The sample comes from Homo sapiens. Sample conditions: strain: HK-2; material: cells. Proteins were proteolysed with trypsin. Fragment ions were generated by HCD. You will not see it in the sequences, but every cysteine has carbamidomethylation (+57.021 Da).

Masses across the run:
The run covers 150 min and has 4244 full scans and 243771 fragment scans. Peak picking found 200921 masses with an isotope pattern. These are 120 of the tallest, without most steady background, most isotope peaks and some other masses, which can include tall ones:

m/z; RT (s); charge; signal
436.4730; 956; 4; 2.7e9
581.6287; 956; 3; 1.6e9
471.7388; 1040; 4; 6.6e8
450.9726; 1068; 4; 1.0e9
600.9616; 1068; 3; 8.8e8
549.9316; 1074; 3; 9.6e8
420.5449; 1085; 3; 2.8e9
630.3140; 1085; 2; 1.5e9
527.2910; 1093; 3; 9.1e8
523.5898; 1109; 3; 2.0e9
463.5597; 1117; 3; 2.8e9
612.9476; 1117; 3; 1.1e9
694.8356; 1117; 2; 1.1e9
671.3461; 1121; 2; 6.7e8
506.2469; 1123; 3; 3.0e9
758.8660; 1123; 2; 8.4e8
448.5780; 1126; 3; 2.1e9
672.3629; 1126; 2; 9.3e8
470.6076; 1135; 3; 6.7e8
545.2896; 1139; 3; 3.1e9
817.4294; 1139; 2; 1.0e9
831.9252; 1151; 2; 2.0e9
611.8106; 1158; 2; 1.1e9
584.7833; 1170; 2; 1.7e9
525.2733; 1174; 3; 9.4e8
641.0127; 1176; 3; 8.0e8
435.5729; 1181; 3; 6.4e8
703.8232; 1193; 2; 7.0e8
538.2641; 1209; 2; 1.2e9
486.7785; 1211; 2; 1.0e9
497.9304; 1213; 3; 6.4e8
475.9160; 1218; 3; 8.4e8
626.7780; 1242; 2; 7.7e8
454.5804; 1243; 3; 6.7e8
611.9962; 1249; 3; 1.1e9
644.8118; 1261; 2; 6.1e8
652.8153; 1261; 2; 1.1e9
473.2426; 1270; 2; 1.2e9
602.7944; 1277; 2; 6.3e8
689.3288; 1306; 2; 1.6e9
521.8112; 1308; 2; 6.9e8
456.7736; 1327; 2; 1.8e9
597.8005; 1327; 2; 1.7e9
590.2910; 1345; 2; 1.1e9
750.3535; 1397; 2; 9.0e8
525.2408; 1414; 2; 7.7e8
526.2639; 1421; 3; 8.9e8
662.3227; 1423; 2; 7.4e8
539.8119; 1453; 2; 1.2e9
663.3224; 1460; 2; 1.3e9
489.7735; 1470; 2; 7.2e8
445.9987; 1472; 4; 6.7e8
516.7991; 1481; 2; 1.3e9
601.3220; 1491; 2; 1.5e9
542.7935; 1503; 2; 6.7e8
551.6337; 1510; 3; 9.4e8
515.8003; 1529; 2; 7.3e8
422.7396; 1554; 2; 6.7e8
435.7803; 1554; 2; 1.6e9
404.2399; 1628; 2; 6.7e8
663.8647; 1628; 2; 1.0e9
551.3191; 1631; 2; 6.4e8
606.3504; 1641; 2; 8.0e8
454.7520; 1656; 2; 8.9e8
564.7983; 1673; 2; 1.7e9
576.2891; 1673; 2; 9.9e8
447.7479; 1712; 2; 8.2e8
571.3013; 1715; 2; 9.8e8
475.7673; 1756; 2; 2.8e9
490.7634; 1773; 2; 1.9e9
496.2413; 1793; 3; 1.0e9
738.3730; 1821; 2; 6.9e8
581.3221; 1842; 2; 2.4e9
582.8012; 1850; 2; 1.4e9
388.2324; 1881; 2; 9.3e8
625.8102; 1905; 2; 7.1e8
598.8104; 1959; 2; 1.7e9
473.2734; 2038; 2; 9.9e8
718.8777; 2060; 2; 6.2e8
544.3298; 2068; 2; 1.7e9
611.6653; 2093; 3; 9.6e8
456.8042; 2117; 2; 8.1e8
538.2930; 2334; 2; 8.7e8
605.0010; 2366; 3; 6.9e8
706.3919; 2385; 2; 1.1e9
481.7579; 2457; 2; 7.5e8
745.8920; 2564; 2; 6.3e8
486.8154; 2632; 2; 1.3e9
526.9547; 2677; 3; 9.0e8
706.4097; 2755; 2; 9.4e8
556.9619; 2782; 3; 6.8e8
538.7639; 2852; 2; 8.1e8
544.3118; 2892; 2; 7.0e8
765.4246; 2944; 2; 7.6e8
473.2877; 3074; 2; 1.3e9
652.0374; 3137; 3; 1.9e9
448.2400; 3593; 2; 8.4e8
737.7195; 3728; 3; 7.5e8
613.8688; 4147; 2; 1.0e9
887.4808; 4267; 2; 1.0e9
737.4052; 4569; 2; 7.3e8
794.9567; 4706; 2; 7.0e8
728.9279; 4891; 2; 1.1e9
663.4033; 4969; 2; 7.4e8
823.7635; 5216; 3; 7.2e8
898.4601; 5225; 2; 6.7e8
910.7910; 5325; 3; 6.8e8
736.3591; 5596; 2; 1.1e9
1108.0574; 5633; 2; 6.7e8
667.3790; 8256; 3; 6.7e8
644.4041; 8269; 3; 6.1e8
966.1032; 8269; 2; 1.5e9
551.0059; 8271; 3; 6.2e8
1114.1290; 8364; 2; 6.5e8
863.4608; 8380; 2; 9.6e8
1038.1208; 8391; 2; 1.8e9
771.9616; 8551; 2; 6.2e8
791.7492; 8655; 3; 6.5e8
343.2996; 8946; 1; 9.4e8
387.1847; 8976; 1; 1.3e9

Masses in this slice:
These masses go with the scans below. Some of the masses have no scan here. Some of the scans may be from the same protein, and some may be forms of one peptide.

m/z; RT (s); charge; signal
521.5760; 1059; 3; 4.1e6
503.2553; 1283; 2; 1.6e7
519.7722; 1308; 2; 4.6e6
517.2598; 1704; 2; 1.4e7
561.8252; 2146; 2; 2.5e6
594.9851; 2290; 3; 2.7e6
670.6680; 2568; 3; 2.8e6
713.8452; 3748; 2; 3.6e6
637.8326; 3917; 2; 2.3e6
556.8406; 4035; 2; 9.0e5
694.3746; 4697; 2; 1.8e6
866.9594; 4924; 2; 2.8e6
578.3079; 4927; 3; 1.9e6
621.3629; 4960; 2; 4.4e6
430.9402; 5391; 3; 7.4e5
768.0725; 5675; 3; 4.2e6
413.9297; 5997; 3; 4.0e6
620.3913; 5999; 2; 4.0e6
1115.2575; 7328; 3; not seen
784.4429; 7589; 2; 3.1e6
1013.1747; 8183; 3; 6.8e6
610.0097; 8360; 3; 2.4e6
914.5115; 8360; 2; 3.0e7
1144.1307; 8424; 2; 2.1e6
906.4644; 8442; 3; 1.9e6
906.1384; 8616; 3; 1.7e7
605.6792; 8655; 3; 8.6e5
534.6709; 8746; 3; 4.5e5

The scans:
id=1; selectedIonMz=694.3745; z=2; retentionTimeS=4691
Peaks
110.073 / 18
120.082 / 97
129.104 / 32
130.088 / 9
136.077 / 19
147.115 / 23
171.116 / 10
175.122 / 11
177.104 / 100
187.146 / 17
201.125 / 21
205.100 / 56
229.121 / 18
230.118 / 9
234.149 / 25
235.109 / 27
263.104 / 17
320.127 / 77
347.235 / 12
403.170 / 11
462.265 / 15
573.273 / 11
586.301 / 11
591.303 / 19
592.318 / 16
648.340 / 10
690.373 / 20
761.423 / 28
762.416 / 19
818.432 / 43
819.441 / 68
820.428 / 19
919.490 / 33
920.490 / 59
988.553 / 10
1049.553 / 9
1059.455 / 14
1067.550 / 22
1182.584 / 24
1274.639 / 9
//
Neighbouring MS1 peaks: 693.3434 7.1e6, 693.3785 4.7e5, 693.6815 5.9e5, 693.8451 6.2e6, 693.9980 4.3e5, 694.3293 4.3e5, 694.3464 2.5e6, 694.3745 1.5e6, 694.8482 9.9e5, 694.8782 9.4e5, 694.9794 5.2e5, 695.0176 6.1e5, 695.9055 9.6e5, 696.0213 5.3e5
Explained peaks: 147.115 is y1 | 648.340 is y5 | 761.423 is y6 | 988.553 is y9 | 1274.639 is y13 | 171.116 is b2 | 129.104 is y1-H2O | 130.088 is y1-NH3
Sequence: LGGGDGGILCEIVK, probable, 90%
Protein: Spermine synthase (SMS, P52788)

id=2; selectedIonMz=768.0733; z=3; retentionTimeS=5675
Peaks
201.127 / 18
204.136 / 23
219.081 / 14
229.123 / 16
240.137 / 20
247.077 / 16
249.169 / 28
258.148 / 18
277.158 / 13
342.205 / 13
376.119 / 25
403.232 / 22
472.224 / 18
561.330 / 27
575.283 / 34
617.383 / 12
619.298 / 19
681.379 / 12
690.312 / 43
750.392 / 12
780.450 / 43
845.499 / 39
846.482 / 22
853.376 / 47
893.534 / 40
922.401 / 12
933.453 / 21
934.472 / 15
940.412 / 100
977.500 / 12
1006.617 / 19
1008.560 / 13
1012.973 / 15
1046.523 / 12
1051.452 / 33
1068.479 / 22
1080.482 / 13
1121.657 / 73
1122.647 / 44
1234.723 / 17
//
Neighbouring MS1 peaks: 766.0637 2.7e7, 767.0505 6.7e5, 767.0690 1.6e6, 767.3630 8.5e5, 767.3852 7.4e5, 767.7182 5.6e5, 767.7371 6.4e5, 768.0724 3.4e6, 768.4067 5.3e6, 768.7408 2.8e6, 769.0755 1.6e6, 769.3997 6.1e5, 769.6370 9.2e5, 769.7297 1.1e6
Explained peaks: 204.136 is y2 | 403.232 is y4 | 575.283 is y6 | 690.312 is y7 | 853.376 is y8 | 940.412 is y9 | 1068.479 is y10 | 277.158 is b2 | 681.379 is b6 | 780.450 is b7 | 893.534 is b8 | 1006.617 is b9 | 1121.657 is b10 | 561.330 is b10++ | 1234.723 is b11 | 922.401 is y9-H2O | 1051.452 is y10-NH3 | 977.500 is b18-NH3++ | 201.127 is internal LD-CO | 229.123 is internal LD | 342.205 is internal LLD | 617.383 is internal PHGLVL
Sequence: IYPHGLVLLDLQSYDGDAQGK, secure, 99%
Protein: Spermine synthase (SMS, P52788)

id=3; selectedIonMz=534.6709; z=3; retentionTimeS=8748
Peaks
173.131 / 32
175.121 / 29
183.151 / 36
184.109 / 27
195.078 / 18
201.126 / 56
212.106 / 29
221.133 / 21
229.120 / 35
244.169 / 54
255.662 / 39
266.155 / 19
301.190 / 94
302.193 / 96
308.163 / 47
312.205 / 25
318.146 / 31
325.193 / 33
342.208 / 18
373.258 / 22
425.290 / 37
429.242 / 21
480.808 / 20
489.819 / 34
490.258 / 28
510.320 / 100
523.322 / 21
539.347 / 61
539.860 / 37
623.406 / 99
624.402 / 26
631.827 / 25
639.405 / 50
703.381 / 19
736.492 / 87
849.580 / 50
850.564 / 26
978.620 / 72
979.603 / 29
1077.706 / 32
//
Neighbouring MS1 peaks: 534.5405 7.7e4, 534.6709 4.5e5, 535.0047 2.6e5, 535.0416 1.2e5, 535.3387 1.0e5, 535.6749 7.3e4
Explained peaks: 175.121 is y1 | 373.258 is y3 | 510.320 is y4 | 255.662 is y4++ | 623.406 is y5 | 312.205 is y5++ | 736.492 is y6 | 849.580 is y7 | 425.290 is y7++ | 978.620 is y8 | 489.819 is y8++ | 1077.706 is y9 | 539.347 is y9++ | 639.405 is y11++ | 212.106 is b2 | 325.193 is b3 | 979.603 is b9 | 480.808 is y8-H2O++ | 195.078 is b2-NH3 | 308.163 is b3-NH3 | 184.109 is a2 | 173.131 is internal LS-CO | 201.126 is internal LS | 229.120 is internal VE | 342.208 is internal LVE | 429.242 is internal SLVE
Sequence: NPLSLVEIILHVVR, secure, 99%
Protein: 26S proteasome non-ATPase regulatory subunit 13 (PSMD13, Q9UNM6)

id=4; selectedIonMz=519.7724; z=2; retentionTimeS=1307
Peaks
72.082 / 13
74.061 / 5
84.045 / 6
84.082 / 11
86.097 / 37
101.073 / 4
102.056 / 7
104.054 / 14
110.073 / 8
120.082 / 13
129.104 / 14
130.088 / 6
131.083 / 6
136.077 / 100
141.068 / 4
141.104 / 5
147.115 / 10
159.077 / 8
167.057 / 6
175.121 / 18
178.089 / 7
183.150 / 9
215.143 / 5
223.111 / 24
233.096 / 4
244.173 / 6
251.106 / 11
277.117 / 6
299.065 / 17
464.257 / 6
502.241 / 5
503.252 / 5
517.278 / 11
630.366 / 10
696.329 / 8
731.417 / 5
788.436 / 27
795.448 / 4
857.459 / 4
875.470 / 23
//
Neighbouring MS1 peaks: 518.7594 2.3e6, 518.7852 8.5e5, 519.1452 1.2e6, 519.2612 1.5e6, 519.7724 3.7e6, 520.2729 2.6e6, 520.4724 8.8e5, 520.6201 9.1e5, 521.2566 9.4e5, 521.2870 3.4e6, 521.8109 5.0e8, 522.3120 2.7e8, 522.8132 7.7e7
Explained peaks: 175.121 is y1 | 517.278 is y4 | 630.366 is y5 | 731.417 is y6 | 788.436 is y7 | 875.470 is y8 | 251.106 is b2 | 857.459 is y8-H2O | 233.096 is b2-H2O | 223.111 is a2 | 131.083 is internal GT-CO | 141.068 is internal GT-H2O | 159.077 is internal GT | 215.143 is internal TL | 74.061 is imm T | 86.097 is imm L/I | 136.077 is imm Y
Sequence: YSGTLNLDR, secure, 99%
Protein: Fatty acid synthase (FASN, P49327)

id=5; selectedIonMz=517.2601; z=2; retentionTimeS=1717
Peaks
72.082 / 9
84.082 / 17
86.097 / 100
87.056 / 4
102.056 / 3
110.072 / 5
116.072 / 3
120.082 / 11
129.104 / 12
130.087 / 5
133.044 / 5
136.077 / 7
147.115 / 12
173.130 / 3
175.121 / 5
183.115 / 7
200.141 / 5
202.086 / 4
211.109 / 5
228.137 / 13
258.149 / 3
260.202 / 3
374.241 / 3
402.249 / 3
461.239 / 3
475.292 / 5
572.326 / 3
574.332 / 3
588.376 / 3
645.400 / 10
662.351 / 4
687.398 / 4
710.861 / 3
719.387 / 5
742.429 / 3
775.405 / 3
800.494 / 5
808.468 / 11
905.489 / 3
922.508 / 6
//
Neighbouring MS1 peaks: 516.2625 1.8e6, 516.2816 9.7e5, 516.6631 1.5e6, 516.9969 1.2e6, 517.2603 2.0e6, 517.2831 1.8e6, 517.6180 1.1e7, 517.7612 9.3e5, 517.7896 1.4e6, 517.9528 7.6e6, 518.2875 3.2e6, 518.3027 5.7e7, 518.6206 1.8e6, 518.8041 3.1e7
Explained peaks: 147.115 is y1 | 260.202 is y2 | 374.241 is y3 | 129.104 is y1-H2O | 130.087 is y1-NH3 | 133.044 is a1 | 72.082 is imm V | 84.082 is imm K-NH3 | 86.097 is imm L/I | 87.056 is imm N
Sequence: CGDVLDNLK, outside chance, 25%
Protein: Spermine synthase (SMS, P52788), if the peptide is right

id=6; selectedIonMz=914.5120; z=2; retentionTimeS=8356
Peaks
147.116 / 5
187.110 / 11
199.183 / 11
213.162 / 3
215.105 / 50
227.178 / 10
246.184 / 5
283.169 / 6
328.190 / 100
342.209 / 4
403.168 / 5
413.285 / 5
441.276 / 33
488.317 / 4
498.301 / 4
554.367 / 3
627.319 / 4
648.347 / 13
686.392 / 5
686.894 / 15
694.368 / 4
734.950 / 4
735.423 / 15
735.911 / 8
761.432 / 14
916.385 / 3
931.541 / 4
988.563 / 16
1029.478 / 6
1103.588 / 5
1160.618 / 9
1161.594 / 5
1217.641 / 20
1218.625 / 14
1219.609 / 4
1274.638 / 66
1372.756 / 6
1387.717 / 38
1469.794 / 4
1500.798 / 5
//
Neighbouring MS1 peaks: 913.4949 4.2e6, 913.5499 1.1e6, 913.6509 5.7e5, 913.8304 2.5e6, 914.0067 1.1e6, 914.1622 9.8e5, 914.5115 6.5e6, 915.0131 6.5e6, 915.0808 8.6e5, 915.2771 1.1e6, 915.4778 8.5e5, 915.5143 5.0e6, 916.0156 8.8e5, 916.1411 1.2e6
Relative to scan 1, the neutral mass is about 440.27 Da heavier. The peaks in common include that scan's y1, y5, y6, y9 and y13.
Explained peaks: 147.116 is y1 | 246.184 is y2 | 488.317 is y4 | 648.347 is y5 | 761.432 is y6 | 931.541 is y8 | 988.563 is y9 | 1103.588 is y10 | 1160.618 is y11 | 1217.641 is y12 | 1274.638 is y13 | 694.368 is y14++ | 215.105 is b2 | 328.190 is b3 | 441.276 is b4 | 554.367 is b5 | 187.110 is a2 | 199.183 is internal LI-CO | 213.162 is internal VL | 227.178 is internal LI | 342.209 is internal EIV | 403.168 is internal LCE
Sequence: DVLILGGGDGGILCEIVK, secure, 99%
Protein: Spermine synthase (SMS, P52788)

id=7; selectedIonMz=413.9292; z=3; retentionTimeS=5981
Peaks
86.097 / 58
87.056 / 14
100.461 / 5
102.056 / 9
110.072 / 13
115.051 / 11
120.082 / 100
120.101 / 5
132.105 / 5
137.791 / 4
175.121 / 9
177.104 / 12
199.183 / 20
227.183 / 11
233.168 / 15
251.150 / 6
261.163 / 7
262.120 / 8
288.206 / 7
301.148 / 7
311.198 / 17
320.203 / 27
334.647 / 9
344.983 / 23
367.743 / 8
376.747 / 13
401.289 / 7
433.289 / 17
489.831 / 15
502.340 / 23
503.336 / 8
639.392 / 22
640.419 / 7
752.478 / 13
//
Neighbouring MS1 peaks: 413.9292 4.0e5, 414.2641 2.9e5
Explained peaks: 175.121 is y1 | 288.206 is y2 | 401.289 is y3 | 502.340 is y4 | 639.392 is y5 | 320.203 is y5++ | 752.478 is y6 | 376.747 is y6++ | 433.289 is y7++ | 489.831 is y8++ | 115.051 is b2 | 262.120 is b3 | 311.198 is y5-H2O++ | 367.743 is y6-H2O++ | 87.056 is a2 | 233.168 is internal FL-CO | 251.150 is internal LH | 261.163 is internal FL | 86.097 is imm L/I | 110.072 is imm H | 120.082 is imm F
Sequence: GGFLLLHTLLR, secure, 99%
Protein: Fatty acid synthase (FASN, P49327)

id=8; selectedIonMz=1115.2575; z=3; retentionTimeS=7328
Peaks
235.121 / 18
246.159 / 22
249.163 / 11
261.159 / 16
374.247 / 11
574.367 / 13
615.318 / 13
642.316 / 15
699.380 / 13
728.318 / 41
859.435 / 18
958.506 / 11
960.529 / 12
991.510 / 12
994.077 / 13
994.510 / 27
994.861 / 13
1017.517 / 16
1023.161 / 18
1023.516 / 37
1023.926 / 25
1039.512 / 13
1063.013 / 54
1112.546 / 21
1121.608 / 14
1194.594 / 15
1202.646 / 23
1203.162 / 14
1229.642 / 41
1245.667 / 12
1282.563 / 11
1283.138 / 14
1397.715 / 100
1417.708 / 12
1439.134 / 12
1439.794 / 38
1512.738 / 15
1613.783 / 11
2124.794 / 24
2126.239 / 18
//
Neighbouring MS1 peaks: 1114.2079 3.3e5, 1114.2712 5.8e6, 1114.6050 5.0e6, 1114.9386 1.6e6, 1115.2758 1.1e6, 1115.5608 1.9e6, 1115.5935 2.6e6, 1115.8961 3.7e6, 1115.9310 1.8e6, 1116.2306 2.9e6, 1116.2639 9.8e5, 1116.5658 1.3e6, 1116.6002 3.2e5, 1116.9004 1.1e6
Explained peaks: 261.159 is y2 | 374.247 is y3 | 574.367 is y5 | 1245.667 is y11 | 249.163 is a2
Sequence: IYPHGLVLLDLQSYDGDAQGKEEIDSILNK, uncertain, 60%
Protein: Spermine synthase (SMS, P52788), if the peptide is right

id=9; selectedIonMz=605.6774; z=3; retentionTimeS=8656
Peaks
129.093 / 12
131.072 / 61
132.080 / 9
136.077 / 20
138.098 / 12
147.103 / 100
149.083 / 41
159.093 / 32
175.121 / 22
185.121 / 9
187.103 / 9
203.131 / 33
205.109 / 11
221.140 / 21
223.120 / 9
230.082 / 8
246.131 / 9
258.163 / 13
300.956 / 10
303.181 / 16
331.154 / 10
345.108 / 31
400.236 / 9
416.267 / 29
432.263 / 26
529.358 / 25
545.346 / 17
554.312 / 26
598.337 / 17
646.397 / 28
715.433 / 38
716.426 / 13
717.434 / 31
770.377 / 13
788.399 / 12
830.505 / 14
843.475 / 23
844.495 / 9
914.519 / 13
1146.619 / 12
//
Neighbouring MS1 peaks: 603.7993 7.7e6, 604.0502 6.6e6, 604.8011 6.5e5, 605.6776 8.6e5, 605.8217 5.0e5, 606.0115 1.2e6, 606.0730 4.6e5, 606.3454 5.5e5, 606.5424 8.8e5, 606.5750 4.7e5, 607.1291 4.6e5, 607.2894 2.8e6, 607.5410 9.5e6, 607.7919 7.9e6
Explained peaks: 175.121 is y1 | 303.181 is y2 | 416.267 is y3 | 529.358 is y4 | 715.433 is y5 | 914.519 is y7 | 788.399 is b9 | 159.093 is imm W
Sequence: GGLGGFGLELAQWLIQR, probable, 90%
Protein: Fatty acid synthase (FASN, P49327)

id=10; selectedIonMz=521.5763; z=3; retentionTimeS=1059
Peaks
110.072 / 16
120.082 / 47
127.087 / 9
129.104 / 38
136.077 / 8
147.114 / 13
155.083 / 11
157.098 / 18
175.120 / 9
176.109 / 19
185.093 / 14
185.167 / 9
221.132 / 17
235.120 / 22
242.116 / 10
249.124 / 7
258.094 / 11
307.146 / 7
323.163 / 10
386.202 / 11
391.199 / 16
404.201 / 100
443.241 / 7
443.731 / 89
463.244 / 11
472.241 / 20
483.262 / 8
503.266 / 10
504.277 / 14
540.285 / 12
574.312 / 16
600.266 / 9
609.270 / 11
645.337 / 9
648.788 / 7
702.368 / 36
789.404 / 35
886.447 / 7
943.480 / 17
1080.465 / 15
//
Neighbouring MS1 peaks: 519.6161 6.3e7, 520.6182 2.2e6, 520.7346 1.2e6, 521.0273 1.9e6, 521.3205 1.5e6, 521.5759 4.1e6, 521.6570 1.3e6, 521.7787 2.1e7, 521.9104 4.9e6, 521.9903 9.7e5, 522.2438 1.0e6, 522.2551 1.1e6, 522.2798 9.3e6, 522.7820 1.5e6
Explained peaks: 175.120 is y1 | 391.199 is y3 | 504.277 is y4 | 1080.465 is y9 | 609.270 is y10++ | 249.124 is b2 | 600.266 is y10-H2O++ | 648.788 is y11-H2O++ | 221.132 is a2 | 110.072 is imm H | 120.082 is imm F
Sequence: FTPHTEEGCLSER, probable, 85%
Protein: Fatty acid synthase (FASN, P49327)

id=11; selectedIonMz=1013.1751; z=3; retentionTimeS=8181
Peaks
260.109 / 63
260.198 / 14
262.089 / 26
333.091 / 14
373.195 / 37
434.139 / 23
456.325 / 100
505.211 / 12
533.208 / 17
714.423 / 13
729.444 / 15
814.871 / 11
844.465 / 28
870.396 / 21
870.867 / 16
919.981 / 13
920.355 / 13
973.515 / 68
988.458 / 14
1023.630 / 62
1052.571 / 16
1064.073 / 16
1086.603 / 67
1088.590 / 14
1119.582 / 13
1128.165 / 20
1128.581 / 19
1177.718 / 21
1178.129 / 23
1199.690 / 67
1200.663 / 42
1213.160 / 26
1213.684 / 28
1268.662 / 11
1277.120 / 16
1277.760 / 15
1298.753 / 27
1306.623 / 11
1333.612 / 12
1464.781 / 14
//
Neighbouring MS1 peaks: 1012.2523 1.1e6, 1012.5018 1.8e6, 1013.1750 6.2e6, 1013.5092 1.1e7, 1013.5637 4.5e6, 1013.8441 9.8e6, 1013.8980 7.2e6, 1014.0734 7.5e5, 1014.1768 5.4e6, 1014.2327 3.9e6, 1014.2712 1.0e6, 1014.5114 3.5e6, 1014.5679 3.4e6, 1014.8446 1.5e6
Explained peaks: 260.198 is y2 | 456.325 is y4 | 729.444 is y6 | 844.465 is y7 | 973.515 is y8 | 1086.603 is y9 | 1199.690 is y10 | 1298.753 is y11 | 262.089 is b2 | 434.139 is b4 | 533.208 is b5 | 988.458 is b9 | 870.396 is b15++ | 505.211 is a5 | 333.091 is internal CGD
Sequence: TCGDVLDNLKGDCYQVLIEDCIPVLK, probable, 90%
Protein: Spermine synthase (SMS, P52788)

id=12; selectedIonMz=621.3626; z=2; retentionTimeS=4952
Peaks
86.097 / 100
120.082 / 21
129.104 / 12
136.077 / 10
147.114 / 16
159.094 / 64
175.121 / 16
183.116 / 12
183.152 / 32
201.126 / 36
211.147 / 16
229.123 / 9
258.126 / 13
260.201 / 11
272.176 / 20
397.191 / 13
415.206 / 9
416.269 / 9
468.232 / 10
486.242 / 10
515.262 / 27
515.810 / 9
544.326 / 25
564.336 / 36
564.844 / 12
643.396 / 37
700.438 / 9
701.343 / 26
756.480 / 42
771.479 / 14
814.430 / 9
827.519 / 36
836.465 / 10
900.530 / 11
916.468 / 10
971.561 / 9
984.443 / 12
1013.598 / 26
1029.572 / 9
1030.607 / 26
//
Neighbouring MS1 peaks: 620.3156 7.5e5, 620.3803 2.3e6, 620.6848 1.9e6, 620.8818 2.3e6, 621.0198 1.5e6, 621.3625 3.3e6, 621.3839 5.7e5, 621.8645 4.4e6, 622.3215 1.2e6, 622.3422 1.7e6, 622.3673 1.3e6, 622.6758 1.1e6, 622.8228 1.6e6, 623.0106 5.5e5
Explained peaks: 175.121 is y1 | 416.269 is y4 | 544.326 is y5 | 643.396 is y6 | 756.480 is y7 | 827.519 is y8 | 1013.598 is y9 | 229.123 is b2 | 415.206 is b3 | 486.242 is b4 | 397.191 is b3-H2O | 468.232 is b4-H2O | 201.126 is a2 | 258.126 is internal WA | 86.097 is imm L/I | 159.094 is imm W
Sequence: EVWALVQAGIR, secure, 99%
Protein: Fatty acid synthase (FASN, P49327)

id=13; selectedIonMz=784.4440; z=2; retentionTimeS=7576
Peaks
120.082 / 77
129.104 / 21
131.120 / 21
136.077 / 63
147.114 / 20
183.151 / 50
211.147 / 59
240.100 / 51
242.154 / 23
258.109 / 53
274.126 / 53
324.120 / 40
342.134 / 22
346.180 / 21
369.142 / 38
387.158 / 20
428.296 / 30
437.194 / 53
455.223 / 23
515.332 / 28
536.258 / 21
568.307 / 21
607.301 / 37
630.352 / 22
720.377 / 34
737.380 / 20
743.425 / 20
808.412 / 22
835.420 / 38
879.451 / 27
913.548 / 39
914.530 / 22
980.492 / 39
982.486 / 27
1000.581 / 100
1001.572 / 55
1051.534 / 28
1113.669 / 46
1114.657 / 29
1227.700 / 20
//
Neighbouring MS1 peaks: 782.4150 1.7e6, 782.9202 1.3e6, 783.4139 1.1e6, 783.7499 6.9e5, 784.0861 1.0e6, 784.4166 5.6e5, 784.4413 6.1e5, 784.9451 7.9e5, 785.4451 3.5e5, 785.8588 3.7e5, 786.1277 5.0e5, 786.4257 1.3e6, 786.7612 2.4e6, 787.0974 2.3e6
Explained peaks: 147.114 is y1 | 428.296 is y4 | 515.332 is y5 | 630.352 is y6 | 913.548 is y9 | 1000.581 is y10 | 1113.669 is y11 | 342.134 is b3 | 455.223 is b4 | 568.307 is b5 | 129.104 is y1-H2O | 324.120 is b3-H2O
Sequence: EDPLLSGLLDSPALK, secure, 99%
Protein: Fatty acid synthase (FASN, P49327)

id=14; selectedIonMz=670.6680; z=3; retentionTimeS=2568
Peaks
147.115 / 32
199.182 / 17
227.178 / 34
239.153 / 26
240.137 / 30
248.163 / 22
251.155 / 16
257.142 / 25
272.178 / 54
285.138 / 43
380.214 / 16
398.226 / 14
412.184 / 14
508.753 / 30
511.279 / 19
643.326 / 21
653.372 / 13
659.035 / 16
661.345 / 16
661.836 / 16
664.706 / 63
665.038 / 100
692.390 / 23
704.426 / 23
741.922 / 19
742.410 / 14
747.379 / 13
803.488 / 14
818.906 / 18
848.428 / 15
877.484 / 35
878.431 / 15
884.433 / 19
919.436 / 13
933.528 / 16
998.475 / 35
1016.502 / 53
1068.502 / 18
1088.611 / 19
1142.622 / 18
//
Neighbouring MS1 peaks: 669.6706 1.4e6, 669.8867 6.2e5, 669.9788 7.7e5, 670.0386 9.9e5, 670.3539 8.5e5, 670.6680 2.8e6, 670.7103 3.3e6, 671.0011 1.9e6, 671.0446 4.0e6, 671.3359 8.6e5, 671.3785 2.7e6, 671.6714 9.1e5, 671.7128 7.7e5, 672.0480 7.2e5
Explained peaks: 643.326 is y6 | 998.475 is y9 | 285.138 is b2 | 398.226 is b3 | 884.433 is b7 | 818.906 is b14++ | 380.214 is b3-H2O | 878.431 is b15-H2O++ | 257.142 is a2
Sequence: HFLLEEDKPEEPTAHAF, probable, 90%
Protein: Fatty acid synthase (FASN, P49327)

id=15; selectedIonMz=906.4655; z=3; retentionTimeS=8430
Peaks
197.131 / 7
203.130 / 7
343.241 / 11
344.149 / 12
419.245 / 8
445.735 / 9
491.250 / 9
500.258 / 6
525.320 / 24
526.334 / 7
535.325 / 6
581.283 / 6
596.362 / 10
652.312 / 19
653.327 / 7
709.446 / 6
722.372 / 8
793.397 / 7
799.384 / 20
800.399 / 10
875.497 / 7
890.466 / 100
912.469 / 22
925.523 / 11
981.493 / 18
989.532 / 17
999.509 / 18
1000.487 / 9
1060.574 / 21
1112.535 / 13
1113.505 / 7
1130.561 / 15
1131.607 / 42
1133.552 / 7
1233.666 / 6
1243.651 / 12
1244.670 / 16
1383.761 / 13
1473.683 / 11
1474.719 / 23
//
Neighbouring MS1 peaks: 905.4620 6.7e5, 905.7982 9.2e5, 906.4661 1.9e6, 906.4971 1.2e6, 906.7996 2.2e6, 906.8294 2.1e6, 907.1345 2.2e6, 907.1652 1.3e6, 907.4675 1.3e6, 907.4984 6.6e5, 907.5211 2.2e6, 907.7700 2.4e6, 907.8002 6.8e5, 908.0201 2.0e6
Explained peaks: 419.245 is y3 | 722.372 is y6 | 890.466 is y8 | 445.735 is y8++ | 989.532 is y9 | 1060.574 is y10 | 1131.607 is y11 | 581.283 is b5 | 652.312 is b6 | 799.384 is b7 | 912.469 is b8 | 999.509 is b9 | 500.258 is b9++ | 1473.683 is b13 | 981.493 is b9-H2O | 491.250 is b9-H2O++ | 1112.535 is b10-H2O | 1113.505 is b10-NH3 | 197.131 is internal VP | 344.149 is internal LN(deam)D
Sequence: HSQDLAFLSMLN(deam)DIAAVPATAMPFR, probable, 95%
Protein: Fatty acid synthase (FASN, P49327)

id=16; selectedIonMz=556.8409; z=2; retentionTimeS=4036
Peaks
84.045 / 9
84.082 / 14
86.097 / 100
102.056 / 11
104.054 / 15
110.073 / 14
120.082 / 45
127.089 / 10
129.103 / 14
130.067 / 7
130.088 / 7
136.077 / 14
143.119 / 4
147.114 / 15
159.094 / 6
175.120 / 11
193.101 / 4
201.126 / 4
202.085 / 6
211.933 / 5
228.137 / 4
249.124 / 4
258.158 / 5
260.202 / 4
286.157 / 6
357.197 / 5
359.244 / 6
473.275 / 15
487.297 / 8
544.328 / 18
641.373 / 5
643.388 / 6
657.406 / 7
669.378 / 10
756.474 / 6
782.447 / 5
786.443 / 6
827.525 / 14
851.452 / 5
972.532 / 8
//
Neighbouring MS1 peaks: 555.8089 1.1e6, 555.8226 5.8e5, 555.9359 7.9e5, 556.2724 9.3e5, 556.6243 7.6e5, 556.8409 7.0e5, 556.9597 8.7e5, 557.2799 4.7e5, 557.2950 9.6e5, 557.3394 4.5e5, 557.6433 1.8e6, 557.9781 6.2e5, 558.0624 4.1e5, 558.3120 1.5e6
Relative to scan 12, this peptide measures about 129.04 Da lighter. The peaks in common include that scan's y1, y5, y6, y7 and y8. Shifted by that mass: that scan's b3 to 286.157 (b2 here), b4 to 357.197 (b3 here).
Explained peaks: 175.120 is y1 | 544.328 is y5 | 643.388 is y6 | 756.474 is y7 | 827.525 is y8 | 286.157 is b2 | 357.197 is b3 | 258.158 is a2 | 84.045 is imm Q-NH3 | 86.097 is imm L/I | 159.094 is imm W
Sequence: VWALVQAGIR, secure, 99%
Protein: Fatty acid synthase (FASN, P49327)

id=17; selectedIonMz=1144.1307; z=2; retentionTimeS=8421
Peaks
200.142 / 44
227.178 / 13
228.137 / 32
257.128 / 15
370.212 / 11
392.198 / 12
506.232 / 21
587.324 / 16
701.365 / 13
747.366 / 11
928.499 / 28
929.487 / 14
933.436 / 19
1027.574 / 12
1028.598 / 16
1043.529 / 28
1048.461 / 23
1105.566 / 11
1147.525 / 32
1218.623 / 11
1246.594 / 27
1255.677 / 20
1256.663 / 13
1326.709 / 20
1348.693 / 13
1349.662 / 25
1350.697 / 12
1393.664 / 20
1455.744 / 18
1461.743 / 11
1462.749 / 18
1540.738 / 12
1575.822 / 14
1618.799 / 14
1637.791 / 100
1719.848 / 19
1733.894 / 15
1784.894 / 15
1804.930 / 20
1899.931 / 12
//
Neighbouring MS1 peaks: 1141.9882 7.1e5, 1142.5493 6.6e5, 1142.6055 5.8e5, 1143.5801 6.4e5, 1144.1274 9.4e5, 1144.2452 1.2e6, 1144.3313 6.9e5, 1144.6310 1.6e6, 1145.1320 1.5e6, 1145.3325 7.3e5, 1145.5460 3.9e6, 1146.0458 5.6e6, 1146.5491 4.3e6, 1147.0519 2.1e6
Explained peaks: 587.324 is y5 | 701.365 is y6 | 928.499 is y9 | 1043.529 is y10 | 1255.677 is y12 | 1326.709 is y13 | 1455.744 is y14 | 1618.799 is y15 | 1719.848 is y16 | 227.178 is b2 | 228.137 is internal GGI
Sequence: LLLEVTYEAIVDGGINPDSLR, secure, 99%
Protein: Fatty acid synthase (FASN, P49327)

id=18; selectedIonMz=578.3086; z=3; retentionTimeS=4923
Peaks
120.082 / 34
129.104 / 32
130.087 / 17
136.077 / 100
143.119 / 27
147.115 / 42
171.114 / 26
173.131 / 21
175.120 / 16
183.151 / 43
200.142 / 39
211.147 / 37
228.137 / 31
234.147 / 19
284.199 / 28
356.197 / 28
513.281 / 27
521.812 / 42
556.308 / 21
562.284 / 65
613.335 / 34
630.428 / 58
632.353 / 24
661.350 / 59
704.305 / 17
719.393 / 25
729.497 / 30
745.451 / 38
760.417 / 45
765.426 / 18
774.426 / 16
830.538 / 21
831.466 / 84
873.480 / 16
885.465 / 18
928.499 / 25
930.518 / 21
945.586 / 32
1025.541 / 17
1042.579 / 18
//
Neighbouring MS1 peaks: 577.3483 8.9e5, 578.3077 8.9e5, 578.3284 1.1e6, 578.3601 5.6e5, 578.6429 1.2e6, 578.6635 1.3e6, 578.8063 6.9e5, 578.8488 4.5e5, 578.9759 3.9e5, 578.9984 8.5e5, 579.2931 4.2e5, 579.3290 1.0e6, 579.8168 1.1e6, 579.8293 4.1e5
Explained peaks: 175.120 is y1 | 562.284 is y4 | 661.350 is y5 | 774.426 is y6 | 831.466 is y7 | 930.518 is y8 | 228.137 is b2 | 704.305 is b7 | 200.142 is a2
Sequence: INCATSGVVGLVNCLR, secure, 99%
Protein: Fatty acid synthase (FASN, P49327)

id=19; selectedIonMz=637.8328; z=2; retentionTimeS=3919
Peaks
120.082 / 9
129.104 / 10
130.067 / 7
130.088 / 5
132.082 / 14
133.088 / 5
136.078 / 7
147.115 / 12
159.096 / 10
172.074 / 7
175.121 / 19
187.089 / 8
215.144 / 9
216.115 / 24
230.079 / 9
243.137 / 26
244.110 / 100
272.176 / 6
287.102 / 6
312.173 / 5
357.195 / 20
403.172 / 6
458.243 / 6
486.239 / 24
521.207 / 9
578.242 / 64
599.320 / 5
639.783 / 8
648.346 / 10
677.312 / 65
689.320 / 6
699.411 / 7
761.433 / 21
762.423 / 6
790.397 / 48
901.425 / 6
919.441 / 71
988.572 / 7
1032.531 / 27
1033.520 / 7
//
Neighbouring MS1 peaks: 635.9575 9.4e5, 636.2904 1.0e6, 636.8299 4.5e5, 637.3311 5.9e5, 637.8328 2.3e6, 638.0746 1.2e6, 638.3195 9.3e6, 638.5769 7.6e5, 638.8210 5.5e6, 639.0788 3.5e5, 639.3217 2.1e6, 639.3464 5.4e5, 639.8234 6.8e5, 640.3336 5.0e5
Relative to scan 1, this peptide measures about 113.08 Da lighter. Recurring here: scan 1's y1, y5, y6 and y9.
Explained peaks: 147.115 is y1 | 648.346 is y5 | 761.433 is y6 | 988.572 is y9 | 172.074 is b3 | 287.102 is b4 | 129.104 is y1-H2O | 130.088 is y1-NH3
Sequence: GGGDGGILCEIVK, probable, 90%
Protein: Spermine synthase (SMS, P52788)

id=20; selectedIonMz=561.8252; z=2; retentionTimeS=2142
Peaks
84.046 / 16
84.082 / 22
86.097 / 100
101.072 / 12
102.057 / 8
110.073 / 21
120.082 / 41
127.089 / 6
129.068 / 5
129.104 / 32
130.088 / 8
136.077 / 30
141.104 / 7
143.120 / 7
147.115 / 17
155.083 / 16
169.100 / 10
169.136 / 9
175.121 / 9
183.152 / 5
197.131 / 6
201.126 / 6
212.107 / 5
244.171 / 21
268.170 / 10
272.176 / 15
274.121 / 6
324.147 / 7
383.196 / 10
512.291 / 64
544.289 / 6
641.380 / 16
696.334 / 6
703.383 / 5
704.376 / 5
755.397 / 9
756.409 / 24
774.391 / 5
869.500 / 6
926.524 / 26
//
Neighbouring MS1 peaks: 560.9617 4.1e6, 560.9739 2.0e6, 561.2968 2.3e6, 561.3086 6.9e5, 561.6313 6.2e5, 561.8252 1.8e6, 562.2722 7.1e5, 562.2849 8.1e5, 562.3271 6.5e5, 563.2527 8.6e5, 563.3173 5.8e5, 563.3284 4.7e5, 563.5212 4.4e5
Explained peaks: 175.121 is y1 | 272.176 is y2 | 641.380 is y6 | 756.409 is y7 | 869.500 is y8 | 926.524 is y9 | 512.291 is y10++ | 197.131 is b2 | 169.136 is a2 | 127.089 is internal PG-CO | 129.068 is internal GA | 155.083 is internal PG | 268.170 is internal PGL | 383.196 is internal PGLD | 84.046 is imm Q-NH3 | 86.097 is imm L/I | 101.072 is imm Q
Sequence: VPGLDGAQIPR, secure, 99%
Protein: Fatty acid synthase (FASN, P49327)

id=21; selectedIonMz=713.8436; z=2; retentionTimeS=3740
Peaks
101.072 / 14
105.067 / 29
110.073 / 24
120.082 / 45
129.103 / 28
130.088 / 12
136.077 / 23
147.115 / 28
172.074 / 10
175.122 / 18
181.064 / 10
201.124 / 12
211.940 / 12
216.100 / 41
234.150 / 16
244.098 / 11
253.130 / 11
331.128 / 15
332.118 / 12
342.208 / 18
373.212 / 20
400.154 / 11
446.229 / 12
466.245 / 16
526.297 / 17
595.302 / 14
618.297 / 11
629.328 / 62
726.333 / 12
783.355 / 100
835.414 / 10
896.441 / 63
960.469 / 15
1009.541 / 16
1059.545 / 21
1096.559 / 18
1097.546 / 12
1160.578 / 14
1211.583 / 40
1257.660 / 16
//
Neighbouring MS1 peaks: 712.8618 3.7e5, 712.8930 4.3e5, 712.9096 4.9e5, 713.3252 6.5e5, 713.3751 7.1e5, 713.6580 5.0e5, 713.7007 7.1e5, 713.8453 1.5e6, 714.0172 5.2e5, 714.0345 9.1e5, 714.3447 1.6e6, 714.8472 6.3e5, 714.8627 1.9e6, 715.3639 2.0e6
Explained peaks: 175.122 is y1 | 466.245 is y4 | 726.333 is y6 | 783.355 is y7 | 896.441 is y8 | 1096.559 is y10 | 1211.583 is y11 | 216.100 is b2 | 331.128 is b3 | 400.154 is b4-H2O | 201.124 is internal SL | 244.098 is internal QD | 101.072 is imm Q | 120.082 is imm F
Sequence: SQDSLLGMEFSGR, secure, 99%
Protein: Fatty acid synthase (FASN, P49327)

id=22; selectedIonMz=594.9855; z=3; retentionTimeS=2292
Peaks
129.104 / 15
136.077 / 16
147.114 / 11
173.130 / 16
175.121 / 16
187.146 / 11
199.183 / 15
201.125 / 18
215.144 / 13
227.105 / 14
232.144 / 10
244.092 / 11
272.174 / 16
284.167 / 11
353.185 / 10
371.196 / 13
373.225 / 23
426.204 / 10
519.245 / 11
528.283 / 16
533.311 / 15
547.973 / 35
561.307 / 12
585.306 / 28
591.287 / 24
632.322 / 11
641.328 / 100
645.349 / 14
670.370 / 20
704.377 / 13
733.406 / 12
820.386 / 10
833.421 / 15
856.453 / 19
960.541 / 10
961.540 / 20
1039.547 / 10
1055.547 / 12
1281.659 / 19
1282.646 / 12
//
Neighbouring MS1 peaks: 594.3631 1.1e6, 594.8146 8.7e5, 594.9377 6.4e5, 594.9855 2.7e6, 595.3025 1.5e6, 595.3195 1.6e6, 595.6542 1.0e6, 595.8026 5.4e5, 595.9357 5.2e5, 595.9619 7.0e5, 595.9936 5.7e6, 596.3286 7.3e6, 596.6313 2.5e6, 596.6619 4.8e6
Explained peaks: 175.121 is y1 | 533.311 is y5 | 670.370 is y6 | 856.453 is y7 | 1055.547 is y9 | 528.283 is y9++ | 1281.659 is y11 | 641.328 is y11++ | 201.125 is b2 | 632.322 is y11-H2O++ | 284.167 is b3-H2O | 371.196 is b4-H2O | 173.130 is a2 | 426.204 is internal PEAQ
Sequence: LSTSIPEAQWHSSLAR, probable, 90%
Protein: Fatty acid synthase (FASN, P49327)

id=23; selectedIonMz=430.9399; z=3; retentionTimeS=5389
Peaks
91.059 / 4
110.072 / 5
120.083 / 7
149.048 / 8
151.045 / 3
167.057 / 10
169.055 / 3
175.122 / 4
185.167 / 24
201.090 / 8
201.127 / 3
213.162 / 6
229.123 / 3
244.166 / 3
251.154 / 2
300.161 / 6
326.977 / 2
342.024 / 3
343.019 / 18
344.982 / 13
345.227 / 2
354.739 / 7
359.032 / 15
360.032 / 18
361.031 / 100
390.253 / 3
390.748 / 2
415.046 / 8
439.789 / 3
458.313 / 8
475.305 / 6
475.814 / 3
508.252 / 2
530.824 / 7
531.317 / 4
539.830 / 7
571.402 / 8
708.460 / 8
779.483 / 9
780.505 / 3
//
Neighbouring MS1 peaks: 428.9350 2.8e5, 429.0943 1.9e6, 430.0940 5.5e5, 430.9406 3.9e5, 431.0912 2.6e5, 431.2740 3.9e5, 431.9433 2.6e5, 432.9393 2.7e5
Explained peaks: 175.122 is y1 | 345.227 is y3 | 458.313 is y4 | 571.402 is y5 | 708.460 is y6 | 354.739 is y6++ | 779.483 is y7 | 390.253 is y7++ | 439.789 is y8++ | 475.305 is y9++ | 539.830 is y10++ | 213.162 is b2 | 530.824 is y10-H2O++ | 531.317 is y10-NH3++ | 185.167 is a2 | 300.161 is internal VEA | 110.072 is imm H
Sequence: LVEAVAHILGIR, secure, 99%
Protein: Fatty acid synthase (FASN, P49327)

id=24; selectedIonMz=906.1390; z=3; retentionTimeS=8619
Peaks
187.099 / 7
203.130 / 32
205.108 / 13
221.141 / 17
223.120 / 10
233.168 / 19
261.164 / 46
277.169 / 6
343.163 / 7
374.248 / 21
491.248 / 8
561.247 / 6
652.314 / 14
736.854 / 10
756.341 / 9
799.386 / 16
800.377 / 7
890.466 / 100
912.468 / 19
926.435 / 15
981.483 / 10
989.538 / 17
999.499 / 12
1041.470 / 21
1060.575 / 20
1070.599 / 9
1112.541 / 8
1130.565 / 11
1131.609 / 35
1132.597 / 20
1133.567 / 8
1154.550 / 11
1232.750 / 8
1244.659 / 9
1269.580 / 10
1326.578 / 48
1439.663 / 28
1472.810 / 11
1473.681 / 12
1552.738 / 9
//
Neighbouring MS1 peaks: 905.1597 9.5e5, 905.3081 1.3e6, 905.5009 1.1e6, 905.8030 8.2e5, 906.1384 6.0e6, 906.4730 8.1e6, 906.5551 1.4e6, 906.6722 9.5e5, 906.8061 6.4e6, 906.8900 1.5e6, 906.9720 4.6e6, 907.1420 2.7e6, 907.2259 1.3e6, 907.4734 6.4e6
Relative to scan 15, the neutral mass is about 0.98 Da lighter. The peaks in common include that scan's b6, b7, b8, b9, y8, y9, y10 and y11.
Explained peaks: 890.466 is y8 | 989.538 is y9 | 1060.575 is y10 | 1131.609 is y11 | 652.314 is b6 | 799.386 is b7 | 912.468 is b8 | 999.499 is b9 | 736.854 is b13++ | 981.483 is b9-H2O | 491.248 is b9-H2O++ | 1112.541 is b10-H2O | 343.163 is internal LND
Sequence: HSQDLAFLSMLNDIAAVPATAMPFR, probable, 90%
Protein: Fatty acid synthase (FASN, P49327)
Likely co-fragmented peptide: FLILGDIDGLMDEFSK [z=2] - 261.164 is b2 | 374.248 is b3 | 926.435 is y8 | 1041.470 is y9 | 1154.550 is y10 | 1269.580 is y11

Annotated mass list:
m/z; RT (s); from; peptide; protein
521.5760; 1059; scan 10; FTPHTEEGCLSER; FASN
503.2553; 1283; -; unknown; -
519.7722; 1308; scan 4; YSGTLNLDR; FASN
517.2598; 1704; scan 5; CGDVLDNLK (only a guess); SMS, if the peptide is right
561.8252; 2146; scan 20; VPGLDGAQIPR; FASN
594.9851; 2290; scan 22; LSTSIPEAQWHSSLAR; FASN
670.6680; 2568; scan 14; HFLLEEDKPEEPTAHAF; FASN
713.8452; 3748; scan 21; SQDSLLGMEFSGR; FASN
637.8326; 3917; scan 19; GGGDGGILCEIVK; SMS
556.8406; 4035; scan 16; VWALVQAGIR; FASN
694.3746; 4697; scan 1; LGGGDGGILCEIVK; SMS
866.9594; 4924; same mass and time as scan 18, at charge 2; INCATSGVVGLVNCLR; FASN
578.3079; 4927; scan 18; INCATSGVVGLVNCLR; FASN
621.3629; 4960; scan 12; EVWALVQAGIR; FASN
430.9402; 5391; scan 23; LVEAVAHILGIR; FASN
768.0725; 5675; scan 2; IYPHGLVLLDLQSYDGDAQGK; SMS
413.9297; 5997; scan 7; GGFLLLHTLLR; FASN
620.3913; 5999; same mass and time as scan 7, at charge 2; GGFLLLHTLLR; FASN
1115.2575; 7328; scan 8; IYPHGLVLLDLQSYDGDAQGKEEIDSILNK (uncertain); SMS, if the peptide is right
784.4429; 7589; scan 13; EDPLLSGLLDSPALK; FASN
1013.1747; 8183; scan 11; TCGDVLDNLKGDCYQVLIEDCIPVLK; SMS
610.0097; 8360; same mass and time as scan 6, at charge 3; DVLILGGGDGGILCEIVK; SMS
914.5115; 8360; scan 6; DVLILGGGDGGILCEIVK; SMS
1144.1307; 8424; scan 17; LLLEVTYEAIVDGGINPDSLR; FASN
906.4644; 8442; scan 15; HSQDLAFLSMLN(deam)DIAAVPATAMPFR; FASN
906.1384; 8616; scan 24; HSQDLAFLSMLNDIAAVPATAMPFR; FASN
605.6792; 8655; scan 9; GGLGGFGLELAQWLIQR; FASN
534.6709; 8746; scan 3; NPLSLVEIILHVVR; PSMD13

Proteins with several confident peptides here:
- Scans 1, 2, 6, 11 and 19: 5 peptides of Spermine synthase (SMS, P52788). These scans cover residues 63-83, 193-210 and 236-261 of its 366 residues. Scans 5 and 8 may belong here too.
- Scans 4, 7, 9, 10, 12, 13, 14, 15, 16, 17, 18, 20, 21, 22, 23 and 24: 15 peptides of Fatty acid synthase (FASN, P49327). These scans cover residues 81-101, 444-468, 713-728, 1119-1131, 1161-1171, 1211-1225, 1339-1349, 1446-1461, 1516-1532, 1594-1606, 1809-1819, 1891-1907, 1996-2004 and 2127-2138 of its 2511 residues.